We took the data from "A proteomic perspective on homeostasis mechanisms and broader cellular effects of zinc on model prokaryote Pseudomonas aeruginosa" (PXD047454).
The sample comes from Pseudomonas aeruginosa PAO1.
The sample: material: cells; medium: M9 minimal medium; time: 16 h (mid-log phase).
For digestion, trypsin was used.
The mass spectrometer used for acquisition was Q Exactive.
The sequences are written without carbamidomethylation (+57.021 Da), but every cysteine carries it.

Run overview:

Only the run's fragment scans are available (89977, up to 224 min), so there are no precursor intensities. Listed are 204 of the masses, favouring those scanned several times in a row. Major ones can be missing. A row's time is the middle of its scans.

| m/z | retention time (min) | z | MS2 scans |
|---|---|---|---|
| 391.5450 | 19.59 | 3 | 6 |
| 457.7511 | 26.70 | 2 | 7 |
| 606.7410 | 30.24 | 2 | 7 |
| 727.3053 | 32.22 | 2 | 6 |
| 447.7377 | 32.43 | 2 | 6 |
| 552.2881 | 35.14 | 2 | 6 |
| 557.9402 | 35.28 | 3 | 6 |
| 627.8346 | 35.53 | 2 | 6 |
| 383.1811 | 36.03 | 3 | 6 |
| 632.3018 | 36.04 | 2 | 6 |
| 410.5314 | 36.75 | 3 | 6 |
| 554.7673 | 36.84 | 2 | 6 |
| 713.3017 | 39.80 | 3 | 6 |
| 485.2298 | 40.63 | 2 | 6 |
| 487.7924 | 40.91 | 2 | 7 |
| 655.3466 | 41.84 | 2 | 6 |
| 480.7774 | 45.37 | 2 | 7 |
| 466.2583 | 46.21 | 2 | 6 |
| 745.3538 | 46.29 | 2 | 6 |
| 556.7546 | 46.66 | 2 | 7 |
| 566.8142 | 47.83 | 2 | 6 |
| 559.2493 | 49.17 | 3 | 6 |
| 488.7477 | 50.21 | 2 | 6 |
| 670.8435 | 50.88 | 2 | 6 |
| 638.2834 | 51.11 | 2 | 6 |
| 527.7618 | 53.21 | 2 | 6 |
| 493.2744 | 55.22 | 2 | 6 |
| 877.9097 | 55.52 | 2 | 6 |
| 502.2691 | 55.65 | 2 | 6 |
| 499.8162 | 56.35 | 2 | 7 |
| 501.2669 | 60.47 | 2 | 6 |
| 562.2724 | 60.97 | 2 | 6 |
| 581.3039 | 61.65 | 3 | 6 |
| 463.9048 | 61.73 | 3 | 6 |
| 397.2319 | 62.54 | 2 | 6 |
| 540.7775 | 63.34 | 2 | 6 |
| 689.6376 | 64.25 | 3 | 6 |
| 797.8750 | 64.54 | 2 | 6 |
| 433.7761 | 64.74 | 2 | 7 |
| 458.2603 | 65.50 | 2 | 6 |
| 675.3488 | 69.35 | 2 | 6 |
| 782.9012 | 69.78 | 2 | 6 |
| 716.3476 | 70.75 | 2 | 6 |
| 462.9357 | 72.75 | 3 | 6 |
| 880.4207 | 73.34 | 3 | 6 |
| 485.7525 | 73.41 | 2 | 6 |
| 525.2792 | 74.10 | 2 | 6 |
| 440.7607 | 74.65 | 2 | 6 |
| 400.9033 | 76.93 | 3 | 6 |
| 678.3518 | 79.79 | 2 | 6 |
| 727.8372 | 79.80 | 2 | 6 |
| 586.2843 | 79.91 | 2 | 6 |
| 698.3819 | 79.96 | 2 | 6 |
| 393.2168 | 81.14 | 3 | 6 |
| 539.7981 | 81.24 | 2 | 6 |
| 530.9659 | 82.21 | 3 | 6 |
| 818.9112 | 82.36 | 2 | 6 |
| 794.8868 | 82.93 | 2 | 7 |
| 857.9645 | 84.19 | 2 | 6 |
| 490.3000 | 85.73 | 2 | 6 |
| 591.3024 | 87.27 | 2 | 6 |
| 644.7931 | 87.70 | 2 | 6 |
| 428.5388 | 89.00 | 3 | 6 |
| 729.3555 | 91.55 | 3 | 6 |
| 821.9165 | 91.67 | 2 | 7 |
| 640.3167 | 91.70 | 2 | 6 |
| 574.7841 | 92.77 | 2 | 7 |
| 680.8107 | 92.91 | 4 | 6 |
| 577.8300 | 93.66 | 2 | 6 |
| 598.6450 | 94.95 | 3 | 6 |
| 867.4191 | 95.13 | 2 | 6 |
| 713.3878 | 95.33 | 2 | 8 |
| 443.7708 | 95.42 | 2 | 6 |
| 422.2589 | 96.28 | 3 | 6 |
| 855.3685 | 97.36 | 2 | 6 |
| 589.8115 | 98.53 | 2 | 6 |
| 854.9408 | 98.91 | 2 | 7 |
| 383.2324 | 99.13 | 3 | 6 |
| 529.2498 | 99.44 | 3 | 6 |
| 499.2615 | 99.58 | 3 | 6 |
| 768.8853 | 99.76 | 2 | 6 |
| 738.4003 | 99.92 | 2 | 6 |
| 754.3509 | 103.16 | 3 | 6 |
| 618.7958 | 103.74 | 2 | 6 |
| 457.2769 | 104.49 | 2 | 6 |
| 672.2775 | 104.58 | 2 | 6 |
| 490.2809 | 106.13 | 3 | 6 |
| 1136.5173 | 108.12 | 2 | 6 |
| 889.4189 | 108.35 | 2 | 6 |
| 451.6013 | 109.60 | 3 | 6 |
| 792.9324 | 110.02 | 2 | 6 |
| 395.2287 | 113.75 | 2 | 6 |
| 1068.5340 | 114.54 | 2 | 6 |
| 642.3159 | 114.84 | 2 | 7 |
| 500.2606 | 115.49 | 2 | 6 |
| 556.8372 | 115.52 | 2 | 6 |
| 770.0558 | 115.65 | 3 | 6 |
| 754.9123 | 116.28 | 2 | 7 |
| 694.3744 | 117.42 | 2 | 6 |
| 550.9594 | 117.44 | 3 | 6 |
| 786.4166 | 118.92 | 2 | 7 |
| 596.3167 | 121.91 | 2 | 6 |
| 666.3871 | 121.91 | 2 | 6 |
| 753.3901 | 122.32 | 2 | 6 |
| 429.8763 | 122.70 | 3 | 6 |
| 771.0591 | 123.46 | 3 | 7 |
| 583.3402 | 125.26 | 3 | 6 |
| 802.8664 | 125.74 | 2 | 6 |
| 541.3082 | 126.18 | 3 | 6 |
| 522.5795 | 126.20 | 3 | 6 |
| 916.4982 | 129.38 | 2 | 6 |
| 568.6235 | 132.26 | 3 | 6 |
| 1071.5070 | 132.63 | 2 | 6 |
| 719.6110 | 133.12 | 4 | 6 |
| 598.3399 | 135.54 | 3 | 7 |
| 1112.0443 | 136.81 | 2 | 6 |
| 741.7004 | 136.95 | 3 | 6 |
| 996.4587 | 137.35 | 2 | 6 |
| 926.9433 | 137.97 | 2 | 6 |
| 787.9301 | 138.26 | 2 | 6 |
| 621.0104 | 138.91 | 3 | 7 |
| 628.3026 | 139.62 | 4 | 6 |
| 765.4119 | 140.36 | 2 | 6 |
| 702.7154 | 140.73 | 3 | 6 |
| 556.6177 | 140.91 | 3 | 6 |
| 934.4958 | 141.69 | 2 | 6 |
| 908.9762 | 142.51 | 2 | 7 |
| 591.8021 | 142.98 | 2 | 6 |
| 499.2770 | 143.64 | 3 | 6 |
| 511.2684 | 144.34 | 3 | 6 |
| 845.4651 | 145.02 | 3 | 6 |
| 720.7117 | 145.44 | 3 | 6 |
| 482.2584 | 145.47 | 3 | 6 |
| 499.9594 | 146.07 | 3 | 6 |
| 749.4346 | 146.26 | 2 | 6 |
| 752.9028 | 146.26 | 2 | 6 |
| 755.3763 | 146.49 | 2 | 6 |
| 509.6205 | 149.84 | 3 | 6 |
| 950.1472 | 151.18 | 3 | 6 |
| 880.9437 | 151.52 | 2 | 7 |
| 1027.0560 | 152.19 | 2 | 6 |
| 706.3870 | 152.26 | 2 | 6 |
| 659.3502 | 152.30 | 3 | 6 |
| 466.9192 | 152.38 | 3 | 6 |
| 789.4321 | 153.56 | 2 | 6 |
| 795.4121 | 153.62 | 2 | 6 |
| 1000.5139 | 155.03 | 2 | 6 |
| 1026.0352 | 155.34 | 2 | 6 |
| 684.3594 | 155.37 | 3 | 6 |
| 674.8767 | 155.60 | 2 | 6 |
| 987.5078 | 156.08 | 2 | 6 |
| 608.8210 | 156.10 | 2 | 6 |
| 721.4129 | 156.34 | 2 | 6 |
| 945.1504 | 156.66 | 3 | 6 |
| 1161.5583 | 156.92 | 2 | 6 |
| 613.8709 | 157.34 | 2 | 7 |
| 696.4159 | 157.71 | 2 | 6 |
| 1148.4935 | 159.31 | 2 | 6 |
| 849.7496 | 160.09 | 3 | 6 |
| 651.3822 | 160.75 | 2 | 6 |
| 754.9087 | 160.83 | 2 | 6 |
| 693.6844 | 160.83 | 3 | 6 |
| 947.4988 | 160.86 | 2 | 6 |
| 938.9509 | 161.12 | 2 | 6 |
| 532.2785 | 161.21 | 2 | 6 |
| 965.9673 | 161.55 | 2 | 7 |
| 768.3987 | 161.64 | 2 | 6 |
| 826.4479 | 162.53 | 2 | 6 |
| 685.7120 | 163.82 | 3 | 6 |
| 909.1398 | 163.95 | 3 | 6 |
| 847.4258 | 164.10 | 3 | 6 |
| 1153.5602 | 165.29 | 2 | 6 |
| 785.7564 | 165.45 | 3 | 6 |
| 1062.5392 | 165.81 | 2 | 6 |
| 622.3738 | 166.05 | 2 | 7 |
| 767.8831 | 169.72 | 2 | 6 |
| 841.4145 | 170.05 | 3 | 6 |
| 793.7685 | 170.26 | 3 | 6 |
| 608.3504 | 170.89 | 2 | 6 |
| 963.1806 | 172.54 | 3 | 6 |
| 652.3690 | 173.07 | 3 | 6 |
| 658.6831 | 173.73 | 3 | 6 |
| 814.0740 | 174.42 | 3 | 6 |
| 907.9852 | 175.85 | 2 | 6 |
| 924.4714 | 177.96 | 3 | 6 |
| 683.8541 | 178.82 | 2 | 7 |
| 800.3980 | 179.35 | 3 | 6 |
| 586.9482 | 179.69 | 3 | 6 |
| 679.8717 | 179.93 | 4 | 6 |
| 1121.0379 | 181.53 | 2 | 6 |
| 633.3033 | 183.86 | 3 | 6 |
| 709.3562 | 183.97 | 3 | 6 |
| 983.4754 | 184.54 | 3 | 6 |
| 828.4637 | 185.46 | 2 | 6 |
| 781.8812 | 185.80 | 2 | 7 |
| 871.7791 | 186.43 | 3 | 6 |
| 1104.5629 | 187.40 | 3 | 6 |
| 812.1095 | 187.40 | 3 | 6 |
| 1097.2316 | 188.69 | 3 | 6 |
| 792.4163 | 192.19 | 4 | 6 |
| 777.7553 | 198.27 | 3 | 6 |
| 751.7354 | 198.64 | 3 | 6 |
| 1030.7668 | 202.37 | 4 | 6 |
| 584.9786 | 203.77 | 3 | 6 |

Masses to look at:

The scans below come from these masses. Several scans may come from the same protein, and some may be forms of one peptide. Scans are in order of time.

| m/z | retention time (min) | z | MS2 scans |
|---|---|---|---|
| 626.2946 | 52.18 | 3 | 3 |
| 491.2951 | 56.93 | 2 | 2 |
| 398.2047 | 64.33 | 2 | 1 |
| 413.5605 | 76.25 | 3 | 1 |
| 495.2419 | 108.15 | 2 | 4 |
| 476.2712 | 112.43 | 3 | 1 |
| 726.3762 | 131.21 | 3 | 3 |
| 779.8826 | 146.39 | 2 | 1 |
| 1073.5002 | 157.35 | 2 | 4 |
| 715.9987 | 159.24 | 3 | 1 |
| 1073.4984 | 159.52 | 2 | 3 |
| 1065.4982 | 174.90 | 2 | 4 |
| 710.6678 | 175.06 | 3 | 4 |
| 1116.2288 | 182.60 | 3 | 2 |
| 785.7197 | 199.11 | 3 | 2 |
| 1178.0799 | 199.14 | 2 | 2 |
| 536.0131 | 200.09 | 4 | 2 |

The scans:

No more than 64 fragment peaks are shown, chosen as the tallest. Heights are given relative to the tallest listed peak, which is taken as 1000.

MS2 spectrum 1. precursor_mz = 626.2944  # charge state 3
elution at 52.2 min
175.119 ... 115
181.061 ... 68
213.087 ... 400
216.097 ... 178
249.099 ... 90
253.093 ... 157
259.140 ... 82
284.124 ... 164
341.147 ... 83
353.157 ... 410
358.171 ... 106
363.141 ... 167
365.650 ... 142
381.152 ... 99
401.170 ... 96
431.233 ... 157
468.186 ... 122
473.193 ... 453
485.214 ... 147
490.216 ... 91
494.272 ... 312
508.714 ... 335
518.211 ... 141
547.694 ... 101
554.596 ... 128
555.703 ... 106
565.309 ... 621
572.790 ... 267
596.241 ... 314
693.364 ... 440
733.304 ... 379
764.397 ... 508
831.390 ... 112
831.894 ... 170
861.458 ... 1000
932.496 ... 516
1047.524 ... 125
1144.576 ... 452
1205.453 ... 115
Peaks accounted for: 175.119: y1 +R, 494.272: y4 +FAT, 565.309: y5 +A, 693.364: y6 +Q, 764.397: y7 +A, 861.458: y8 +P, 431.233: y8²⁺, 932.496: y9 +A, 1047.524: y10 +D, 1144.576: y11 +P, 572.790: y11²⁺, 831.390: y15²⁺, 554.596: y15³⁺, 216.097: b2 +SQ, 353.157: b3 +H, 468.186: b4 +D, 596.241: b5 +Q, 733.304: b6 +H, 473.193: b8²⁺ +PD, 508.714: b9²⁺ +A, 259.140: y2-NH3, 213.087: int(PD), 253.093: int(HD), 284.124: int(PDA), 381.152: int(QHD), 518.211: int(HDQH), 831.894: y15²⁺ isotope
Sequence: SQHDQHPDAPAQAFATR (confidence 99%)

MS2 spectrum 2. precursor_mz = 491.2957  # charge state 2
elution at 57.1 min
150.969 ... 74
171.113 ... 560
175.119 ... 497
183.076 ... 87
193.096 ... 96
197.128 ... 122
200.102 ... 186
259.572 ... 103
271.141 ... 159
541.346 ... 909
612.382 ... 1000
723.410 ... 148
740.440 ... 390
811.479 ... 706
Peaks accounted for: 175.119: y1 +R, 541.346: y5, 612.382: y6 +A, 740.440: y7 +Q, 811.479: y8 +A, 171.113: b2 +VA, 723.410: y7-NH3, 200.102: int(AQ), 271.141: int(AAQ)
Sequence: VAAQAPLGVR (confidence 99%)

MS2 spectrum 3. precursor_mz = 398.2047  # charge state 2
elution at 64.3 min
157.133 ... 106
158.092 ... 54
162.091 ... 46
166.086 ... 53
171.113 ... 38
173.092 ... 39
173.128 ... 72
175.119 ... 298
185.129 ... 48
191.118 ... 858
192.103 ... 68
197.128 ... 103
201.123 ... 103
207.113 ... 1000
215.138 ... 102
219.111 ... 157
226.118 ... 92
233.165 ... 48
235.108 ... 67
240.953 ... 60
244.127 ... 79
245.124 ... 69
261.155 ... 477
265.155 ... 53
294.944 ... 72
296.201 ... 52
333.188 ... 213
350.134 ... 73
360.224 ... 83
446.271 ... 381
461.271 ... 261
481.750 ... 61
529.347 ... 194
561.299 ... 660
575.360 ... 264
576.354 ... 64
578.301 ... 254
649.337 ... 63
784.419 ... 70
Peaks accounted for: 175.119: y1 +R, 333.188: y3 +AS, 446.271: y4 +L, 561.299: y5 +D, 235.108: b2 +SF, 350.134: b3 +D, 158.092: y1-NH3, 245.124: y2-NH3, 207.113: a2, 157.133: int(LA-CO), 185.129: int(LA)
Sequence: SFDLASR (confidence 95%)

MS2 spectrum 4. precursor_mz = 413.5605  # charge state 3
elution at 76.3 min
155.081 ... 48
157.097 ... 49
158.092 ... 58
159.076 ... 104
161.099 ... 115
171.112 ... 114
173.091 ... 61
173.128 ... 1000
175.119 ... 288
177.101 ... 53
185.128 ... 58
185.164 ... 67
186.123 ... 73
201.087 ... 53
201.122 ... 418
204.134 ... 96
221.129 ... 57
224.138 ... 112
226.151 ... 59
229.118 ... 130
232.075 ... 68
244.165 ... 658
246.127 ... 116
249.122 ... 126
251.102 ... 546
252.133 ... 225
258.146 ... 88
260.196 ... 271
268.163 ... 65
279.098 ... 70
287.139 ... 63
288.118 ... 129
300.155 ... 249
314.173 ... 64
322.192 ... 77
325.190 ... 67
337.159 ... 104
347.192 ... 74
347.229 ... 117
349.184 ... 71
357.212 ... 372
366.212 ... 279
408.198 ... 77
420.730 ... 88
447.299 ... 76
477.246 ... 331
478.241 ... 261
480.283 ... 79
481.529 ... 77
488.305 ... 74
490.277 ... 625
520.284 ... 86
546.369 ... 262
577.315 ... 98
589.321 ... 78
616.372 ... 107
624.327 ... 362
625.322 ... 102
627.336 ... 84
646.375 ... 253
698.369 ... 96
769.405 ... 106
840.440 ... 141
Peaks accounted for: 175.119: y1 +R, 322.192: y2 +F, 490.277: y4 +PA, 627.336: y5 +H, 314.173: y5²⁺, 698.369: y6 +A, 769.405: y7 +A, 840.440: y8 +A, 420.730: y8²⁺, 171.112: b2 +VA, 158.092: y1-NH3, 258.146: a3
Sequence: VADLAAAHPAFR (confidence 98%)
Probably mixed in: AQHALMELAEK, charge 3, m/z 414.22; its peaks: 337.159: b3, 347.192: y3, 408.198: b4, 589.321: y5

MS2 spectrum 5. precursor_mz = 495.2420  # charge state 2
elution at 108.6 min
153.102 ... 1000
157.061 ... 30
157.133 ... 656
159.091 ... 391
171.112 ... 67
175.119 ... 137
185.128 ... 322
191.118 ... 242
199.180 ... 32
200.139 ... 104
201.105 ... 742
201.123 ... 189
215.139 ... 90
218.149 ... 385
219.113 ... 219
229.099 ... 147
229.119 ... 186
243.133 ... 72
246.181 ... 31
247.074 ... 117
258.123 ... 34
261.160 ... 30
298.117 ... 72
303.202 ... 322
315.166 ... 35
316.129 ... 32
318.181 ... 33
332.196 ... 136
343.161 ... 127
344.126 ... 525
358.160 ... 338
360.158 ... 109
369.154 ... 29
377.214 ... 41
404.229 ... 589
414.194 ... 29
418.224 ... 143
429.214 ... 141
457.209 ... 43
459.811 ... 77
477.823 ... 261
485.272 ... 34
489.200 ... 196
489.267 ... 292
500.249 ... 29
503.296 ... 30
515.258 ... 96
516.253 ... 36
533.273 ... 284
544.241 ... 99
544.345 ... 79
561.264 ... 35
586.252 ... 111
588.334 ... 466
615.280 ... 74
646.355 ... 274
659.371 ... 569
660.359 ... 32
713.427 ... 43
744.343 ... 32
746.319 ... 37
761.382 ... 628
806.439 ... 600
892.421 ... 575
Peaks accounted for: -
Sequence: unknown
Some peaks fit a peptide that may have been co-isolated: ALFAVADGVK, charge 2, m/z 495.78; its peaks: 185.128: b2, 246.181: y2, 303.202: y3, 332.196: b3, 489.267: y5, 588.334: y6, 659.371: y7, 806.439: y8

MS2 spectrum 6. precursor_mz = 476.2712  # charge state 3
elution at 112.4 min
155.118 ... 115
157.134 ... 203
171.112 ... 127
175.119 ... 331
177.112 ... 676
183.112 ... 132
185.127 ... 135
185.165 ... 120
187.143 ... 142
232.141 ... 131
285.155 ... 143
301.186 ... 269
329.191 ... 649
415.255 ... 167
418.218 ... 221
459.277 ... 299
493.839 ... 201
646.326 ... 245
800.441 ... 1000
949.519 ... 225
Peaks accounted for: -
Sequence: no confident match

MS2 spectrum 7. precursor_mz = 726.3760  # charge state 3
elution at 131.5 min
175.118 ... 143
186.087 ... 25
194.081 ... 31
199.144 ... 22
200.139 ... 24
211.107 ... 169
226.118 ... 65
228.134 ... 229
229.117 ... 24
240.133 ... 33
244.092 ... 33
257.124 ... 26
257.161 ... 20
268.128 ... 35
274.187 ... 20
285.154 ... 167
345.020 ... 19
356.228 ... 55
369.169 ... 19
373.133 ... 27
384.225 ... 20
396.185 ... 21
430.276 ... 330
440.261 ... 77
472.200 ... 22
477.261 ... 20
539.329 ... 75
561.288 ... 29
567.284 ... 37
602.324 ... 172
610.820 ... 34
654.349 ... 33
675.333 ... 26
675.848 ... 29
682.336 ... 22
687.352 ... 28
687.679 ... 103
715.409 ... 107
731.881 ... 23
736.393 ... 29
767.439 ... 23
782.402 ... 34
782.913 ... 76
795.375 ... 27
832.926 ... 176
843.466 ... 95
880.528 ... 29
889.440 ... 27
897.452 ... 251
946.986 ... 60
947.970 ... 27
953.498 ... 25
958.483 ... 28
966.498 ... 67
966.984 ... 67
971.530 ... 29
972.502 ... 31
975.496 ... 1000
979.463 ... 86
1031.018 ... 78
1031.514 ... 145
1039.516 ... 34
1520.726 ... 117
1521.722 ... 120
Peaks accounted for: -
Sequence: no confident match

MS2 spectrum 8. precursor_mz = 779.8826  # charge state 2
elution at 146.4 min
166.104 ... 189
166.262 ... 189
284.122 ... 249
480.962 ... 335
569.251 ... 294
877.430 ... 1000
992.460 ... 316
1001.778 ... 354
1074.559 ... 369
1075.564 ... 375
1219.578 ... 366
Peaks accounted for: 877.430: y8, 992.460: y9 +D, 1219.578: y12 +GAV, 284.122: int(PEG)
Sequence: LPEGAVDPWGTFGGR (confidence 60%)

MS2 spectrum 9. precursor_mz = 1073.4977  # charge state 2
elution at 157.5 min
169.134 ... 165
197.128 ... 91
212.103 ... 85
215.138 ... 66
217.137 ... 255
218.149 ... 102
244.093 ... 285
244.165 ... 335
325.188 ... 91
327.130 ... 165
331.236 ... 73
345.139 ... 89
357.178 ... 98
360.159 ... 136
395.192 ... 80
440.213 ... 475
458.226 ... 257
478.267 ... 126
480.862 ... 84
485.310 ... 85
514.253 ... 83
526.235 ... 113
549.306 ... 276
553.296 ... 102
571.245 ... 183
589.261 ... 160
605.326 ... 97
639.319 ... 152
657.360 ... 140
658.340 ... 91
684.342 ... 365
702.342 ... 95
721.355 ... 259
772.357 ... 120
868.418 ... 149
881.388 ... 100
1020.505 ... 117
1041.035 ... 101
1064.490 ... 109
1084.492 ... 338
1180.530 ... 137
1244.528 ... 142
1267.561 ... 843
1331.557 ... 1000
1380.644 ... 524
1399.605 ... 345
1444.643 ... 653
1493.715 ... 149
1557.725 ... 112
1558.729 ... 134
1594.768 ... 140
Peaks accounted for: 218.149: y2 +AK, 331.236: y3 +I, 478.267: y4 +M(ox), 549.306: y5 +A, 721.355: y7 +GD, 868.418: y8 +F, 1084.492: y10 +SE, 1244.528: y11 +C, 1331.557: y12 +S, 1444.643: y13 +L, 1557.725: y14 +L, 360.159: b3 +LMD, 589.261: b6 +GAT, 702.342: b7 +L, 485.310: y5-CH4SO, 1180.530: y11-CH4SO, 1267.561: y12-CH4SO, 1380.644: y13-CH4SO, 1594.768: y15-CH4SO, 571.245: b6-H2O, 684.342: b7-H2O, 217.137: a2, 1064.490: prec-H2O²⁺, 197.128: int(TL-H2O), 215.138: int(TL), 244.093: int(DGA), 345.139: int(DGAT), 1558.729: y14 isotope
Sequence: LMDGATLLSCSEFGDAM(ox)IAK (confidence 99%)

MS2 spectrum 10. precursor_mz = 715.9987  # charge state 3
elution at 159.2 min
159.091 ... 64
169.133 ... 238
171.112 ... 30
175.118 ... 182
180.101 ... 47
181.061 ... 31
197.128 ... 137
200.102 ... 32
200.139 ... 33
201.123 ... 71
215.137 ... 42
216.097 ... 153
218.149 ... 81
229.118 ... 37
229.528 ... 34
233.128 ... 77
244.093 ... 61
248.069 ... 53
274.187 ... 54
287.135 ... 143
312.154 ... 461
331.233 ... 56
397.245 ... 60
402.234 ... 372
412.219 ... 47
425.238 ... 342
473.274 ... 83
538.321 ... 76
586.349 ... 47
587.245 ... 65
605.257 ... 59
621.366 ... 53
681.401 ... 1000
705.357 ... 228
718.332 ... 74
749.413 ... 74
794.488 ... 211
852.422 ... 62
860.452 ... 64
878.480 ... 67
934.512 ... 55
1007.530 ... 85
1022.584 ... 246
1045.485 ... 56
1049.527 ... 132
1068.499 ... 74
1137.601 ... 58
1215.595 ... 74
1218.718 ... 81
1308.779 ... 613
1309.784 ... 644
Peaks accounted for: 218.149: y2 +AK, 331.233: y3 +I, 705.357: y7, 852.422: y8 +F, 1068.499: y10 +SE, 605.257: b6, 200.139: y2-H2O, 201.123: y2-NH3, 197.128: b2-CH4SO, 312.154: b3-CH4SO, 587.245: b6-H2O, 233.128: a2
Sequence: LM(ox)DGATLLSCSEFGDAMIAK (confidence 90%)

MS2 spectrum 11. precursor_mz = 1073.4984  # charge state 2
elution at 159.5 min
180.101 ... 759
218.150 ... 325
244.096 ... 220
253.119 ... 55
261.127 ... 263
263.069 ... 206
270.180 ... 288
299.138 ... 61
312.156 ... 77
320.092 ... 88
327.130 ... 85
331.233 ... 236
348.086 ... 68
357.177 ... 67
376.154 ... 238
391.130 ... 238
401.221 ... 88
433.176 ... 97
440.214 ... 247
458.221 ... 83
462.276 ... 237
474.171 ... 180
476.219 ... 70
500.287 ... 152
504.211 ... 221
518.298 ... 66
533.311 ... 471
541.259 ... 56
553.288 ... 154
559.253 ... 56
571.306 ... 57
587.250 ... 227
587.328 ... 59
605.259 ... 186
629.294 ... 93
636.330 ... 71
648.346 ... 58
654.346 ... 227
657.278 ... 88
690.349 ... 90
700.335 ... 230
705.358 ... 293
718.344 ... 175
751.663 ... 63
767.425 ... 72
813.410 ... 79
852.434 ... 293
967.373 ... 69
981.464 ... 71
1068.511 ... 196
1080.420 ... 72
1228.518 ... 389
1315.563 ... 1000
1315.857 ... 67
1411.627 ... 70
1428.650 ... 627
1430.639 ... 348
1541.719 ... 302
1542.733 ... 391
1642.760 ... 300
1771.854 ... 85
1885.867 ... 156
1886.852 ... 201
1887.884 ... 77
Same neutral mass as scan 10, at another charge and at about the same time. The peaks in common include that scan's b6, y2, y3, y7, y8 and y10.
Peaks accounted for: 218.150: y2 +AK, 331.233: y3 +I, 462.276: y4 +M, 533.311: y5 +A, 648.346: y6 +D, 705.358: y7 +G, 852.434: y8 +F, 981.464: y9 +E, 1068.511: y10 +S, 1228.518: y11 +C, 1315.563: y12 +S, 1428.650: y13 +L, 1541.719: y14 +L, 1885.867: y18, 261.127: b2 +LM(ox), 376.154: b3 +D, 433.176: b4 +G, 504.211: b5 +A, 605.259: b6 +T, 718.344: b7 +L, 1411.627: y13-NH3, 312.156: b3-CH4SO, 440.214: b5-CH4SO, 541.259: b6-CH4SO, 587.250: b6-H2O, 654.346: b7-CH4SO, 700.335: b7-H2O, 767.425: b8-CH4SO, 813.410: b8-H2O, 476.219: a5, 690.349: a7, 263.069: int(M(ox)D), 320.092: int(M(ox)DG), 391.130: int(M(ox)DGA), 1542.733: y14 isotope
Sequence: LM(ox)DGATLLSCSEFGDAMIAK (confidence 99%)

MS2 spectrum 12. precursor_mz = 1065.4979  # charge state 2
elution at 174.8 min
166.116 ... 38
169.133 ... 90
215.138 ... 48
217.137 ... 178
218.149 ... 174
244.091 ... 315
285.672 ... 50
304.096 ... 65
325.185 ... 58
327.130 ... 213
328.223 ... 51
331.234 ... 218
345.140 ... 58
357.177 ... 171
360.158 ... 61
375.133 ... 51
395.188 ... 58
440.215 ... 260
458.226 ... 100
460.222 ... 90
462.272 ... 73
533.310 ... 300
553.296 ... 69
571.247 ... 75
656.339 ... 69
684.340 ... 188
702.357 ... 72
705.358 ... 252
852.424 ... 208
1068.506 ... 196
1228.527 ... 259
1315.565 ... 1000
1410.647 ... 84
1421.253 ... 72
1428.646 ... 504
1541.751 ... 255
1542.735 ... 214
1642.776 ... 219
Compared with scan 10, this peptide measures about 15.99 Da lighter. Shared peaks include scan 10's y2, y3, y7, y8 and y10.
Peaks accounted for: 218.149: y2 +AK, 331.234: y3 +I, 462.272: y4 +M, 533.310: y5 +A, 705.358: y7 +GD, 852.424: y8 +F, 1068.506: y10 +SE, 1228.527: y11 +C, 1315.565: y12 +S, 1428.646: y13 +L, 1642.776: y15 +TL, 360.158: b3 +LMD, 1410.647: y13-H2O, 571.247: b6-H2O, 684.340: b7-H2O, 217.137: a2, 215.138: int(TL), 244.091: int(DGA), 304.096: int(MDG), 328.223: int(TLL), 345.140: int(DGAT), 375.133: int(MDGA)
Sequence: LMDGATLLSCSEFGDAMIAK (confidence 99%)

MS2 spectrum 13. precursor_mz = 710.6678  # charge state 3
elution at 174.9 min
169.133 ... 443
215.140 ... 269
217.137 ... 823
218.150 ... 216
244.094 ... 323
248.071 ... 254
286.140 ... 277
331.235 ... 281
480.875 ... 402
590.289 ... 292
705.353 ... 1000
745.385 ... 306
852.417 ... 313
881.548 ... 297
Same neutral mass as scan 12, in a different charge state and at about the same time. The peaks in common include scan 12's y2, y3, y7 and y8.
Peaks accounted for: 218.150: y2 +AK, 331.235: y3 +I, 705.353: y7, 852.417: y8 +F, 217.137: a2, 215.140: int(TL), 244.094: int(DGA), 248.071: int(SC)
Sequence: LMDGATLLSCSEFGDAMIAK (confidence 60%)

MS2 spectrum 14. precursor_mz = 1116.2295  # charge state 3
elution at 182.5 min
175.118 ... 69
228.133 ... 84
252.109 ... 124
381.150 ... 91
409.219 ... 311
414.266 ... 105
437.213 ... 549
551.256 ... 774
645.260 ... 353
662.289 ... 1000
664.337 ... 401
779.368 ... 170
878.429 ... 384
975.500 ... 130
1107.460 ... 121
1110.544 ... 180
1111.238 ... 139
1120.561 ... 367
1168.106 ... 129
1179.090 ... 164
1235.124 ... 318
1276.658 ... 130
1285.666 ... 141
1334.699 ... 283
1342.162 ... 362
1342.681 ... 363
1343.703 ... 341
Peaks accounted for: -
Sequence: unassigned

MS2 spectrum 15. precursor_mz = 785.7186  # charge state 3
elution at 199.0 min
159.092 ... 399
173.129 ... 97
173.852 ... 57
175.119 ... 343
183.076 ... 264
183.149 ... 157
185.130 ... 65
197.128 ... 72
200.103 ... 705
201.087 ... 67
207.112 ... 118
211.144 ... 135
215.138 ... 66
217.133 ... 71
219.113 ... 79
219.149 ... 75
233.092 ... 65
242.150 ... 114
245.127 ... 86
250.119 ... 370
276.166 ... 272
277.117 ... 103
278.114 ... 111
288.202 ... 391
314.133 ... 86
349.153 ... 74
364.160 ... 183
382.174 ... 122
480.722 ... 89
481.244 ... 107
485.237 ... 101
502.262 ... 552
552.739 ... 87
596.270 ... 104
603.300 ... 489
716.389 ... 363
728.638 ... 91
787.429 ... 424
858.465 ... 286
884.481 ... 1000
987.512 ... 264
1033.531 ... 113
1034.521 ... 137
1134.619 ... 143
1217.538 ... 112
Peaks accounted for: 175.119: y1 +R, 276.166: y2 +T, 502.262: y4 +PE, 716.389: y6 +LT, 787.429: y7 +A, 858.465: y8 +A, 987.512: y9 +E, 382.174: b3 +FSF, 481.244: b4 +V, 596.270: b5 +D, 485.237: y4-NH3, 364.160: b3-H2O, 207.112: a2, 183.076: int(EA-H2O), 185.130: int(AL), 197.128: int(LT-H2O), 200.103: int(QA), 201.087: int(EA), 215.138: int(LT), 219.113: int(AF), 242.150: int(LQ), 277.117: int(FE), 314.133: int(DPT)
Sequence: FSFVDPTDLQAFEAALTPETR (confidence 99%)

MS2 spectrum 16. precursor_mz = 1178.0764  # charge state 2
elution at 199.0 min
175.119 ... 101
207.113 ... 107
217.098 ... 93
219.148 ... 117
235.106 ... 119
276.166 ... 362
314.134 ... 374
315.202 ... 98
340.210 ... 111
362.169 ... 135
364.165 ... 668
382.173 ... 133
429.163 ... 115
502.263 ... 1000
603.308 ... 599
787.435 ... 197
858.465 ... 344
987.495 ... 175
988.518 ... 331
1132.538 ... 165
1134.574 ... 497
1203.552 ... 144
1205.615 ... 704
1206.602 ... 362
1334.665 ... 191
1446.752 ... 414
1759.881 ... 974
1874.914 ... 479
Same neutral mass as scan 15, in a different charge state and at about the same time. Shared peaks include that scan's b3, y1, y2, y4, y7 and y8.
Peaks accounted for: 175.119: y1 +R, 276.166: y2 +T, 502.263: y4 +PE, 603.308: y5 +T, 787.435: y7 +AL, 858.465: y8 +A, 1134.574: y10 +FE, 1205.615: y11 +A, 1446.752: y13 +LQ, 1759.881: y16 +PTD, 1874.914: y17 +D, 235.106: b2 +FS, 382.173: b3 +F, 217.098: b2-H2O, 364.165: b3-H2O, 1132.538: b10-H2O, 1203.552: b11-H2O, 207.113: a2, 314.134: int(DPT), 362.169: int(FVD), 429.163: int(DPTD)
Sequence: FSFVDPTDLQAFEAALTPETR (confidence 99%)

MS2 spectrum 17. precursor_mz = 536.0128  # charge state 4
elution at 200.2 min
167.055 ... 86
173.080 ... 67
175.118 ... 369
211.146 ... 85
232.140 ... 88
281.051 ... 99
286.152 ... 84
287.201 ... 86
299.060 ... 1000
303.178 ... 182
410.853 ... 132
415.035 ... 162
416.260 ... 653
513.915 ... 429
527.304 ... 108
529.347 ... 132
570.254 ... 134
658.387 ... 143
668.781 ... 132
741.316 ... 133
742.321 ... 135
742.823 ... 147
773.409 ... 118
Peaks accounted for: -
Sequence: no peptide assigned

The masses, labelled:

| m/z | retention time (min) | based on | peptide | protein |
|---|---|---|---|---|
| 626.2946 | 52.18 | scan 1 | SQHDQHPDAPAQAFATR | Probable cystathionine gamma-lyase (Q9I6A0) |
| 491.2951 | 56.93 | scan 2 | VAAQAPLGVR | Enoyl-CoA hydratase EchA19 (Q9I002) |
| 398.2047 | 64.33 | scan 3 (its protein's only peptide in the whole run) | SFDLASR | bioF (rests on one peptide) |
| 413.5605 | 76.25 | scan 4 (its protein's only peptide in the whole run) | VADLAAAHPAFR | maiA (rests on one peptide) |
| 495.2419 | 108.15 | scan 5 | unlabelled | - |
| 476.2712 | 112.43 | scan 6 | unlabelled | - |
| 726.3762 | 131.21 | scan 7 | unlabelled | - |
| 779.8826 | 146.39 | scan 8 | LPEGAVDPWGTFGGR (uncertain) | Enoyl-CoA hydratase EchA19 (Q9I002), if the peptide is right |
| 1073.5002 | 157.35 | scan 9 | LMDGATLLSCSEFGDAM(ox)IAK | icd |
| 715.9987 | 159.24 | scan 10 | LM(ox)DGATLLSCSEFGDAMIAK | icd |
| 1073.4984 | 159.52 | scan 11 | LM(ox)DGATLLSCSEFGDAMIAK | icd |
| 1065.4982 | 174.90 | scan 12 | LMDGATLLSCSEFGDAMIAK | icd |
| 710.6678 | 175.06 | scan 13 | LMDGATLLSCSEFGDAMIAK (uncertain) | icd, if the peptide is right |
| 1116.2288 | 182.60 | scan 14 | unlabelled | - |
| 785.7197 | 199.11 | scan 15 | FSFVDPTDLQAFEAALTPETR | Probable cystathionine gamma-lyase (Q9I6A0) |
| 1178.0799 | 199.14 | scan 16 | FSFVDPTDLQAFEAALTPETR | Probable cystathionine gamma-lyase (Q9I6A0) |
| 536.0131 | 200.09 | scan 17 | unlabelled | - |

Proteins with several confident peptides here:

- Scans 1, 15 and 16: 2 peptides of Probable cystathionine gamma-lyase (PA0400, Q9I6A0). These scans cover residues 2-18 and 129-149 of its 394 residues.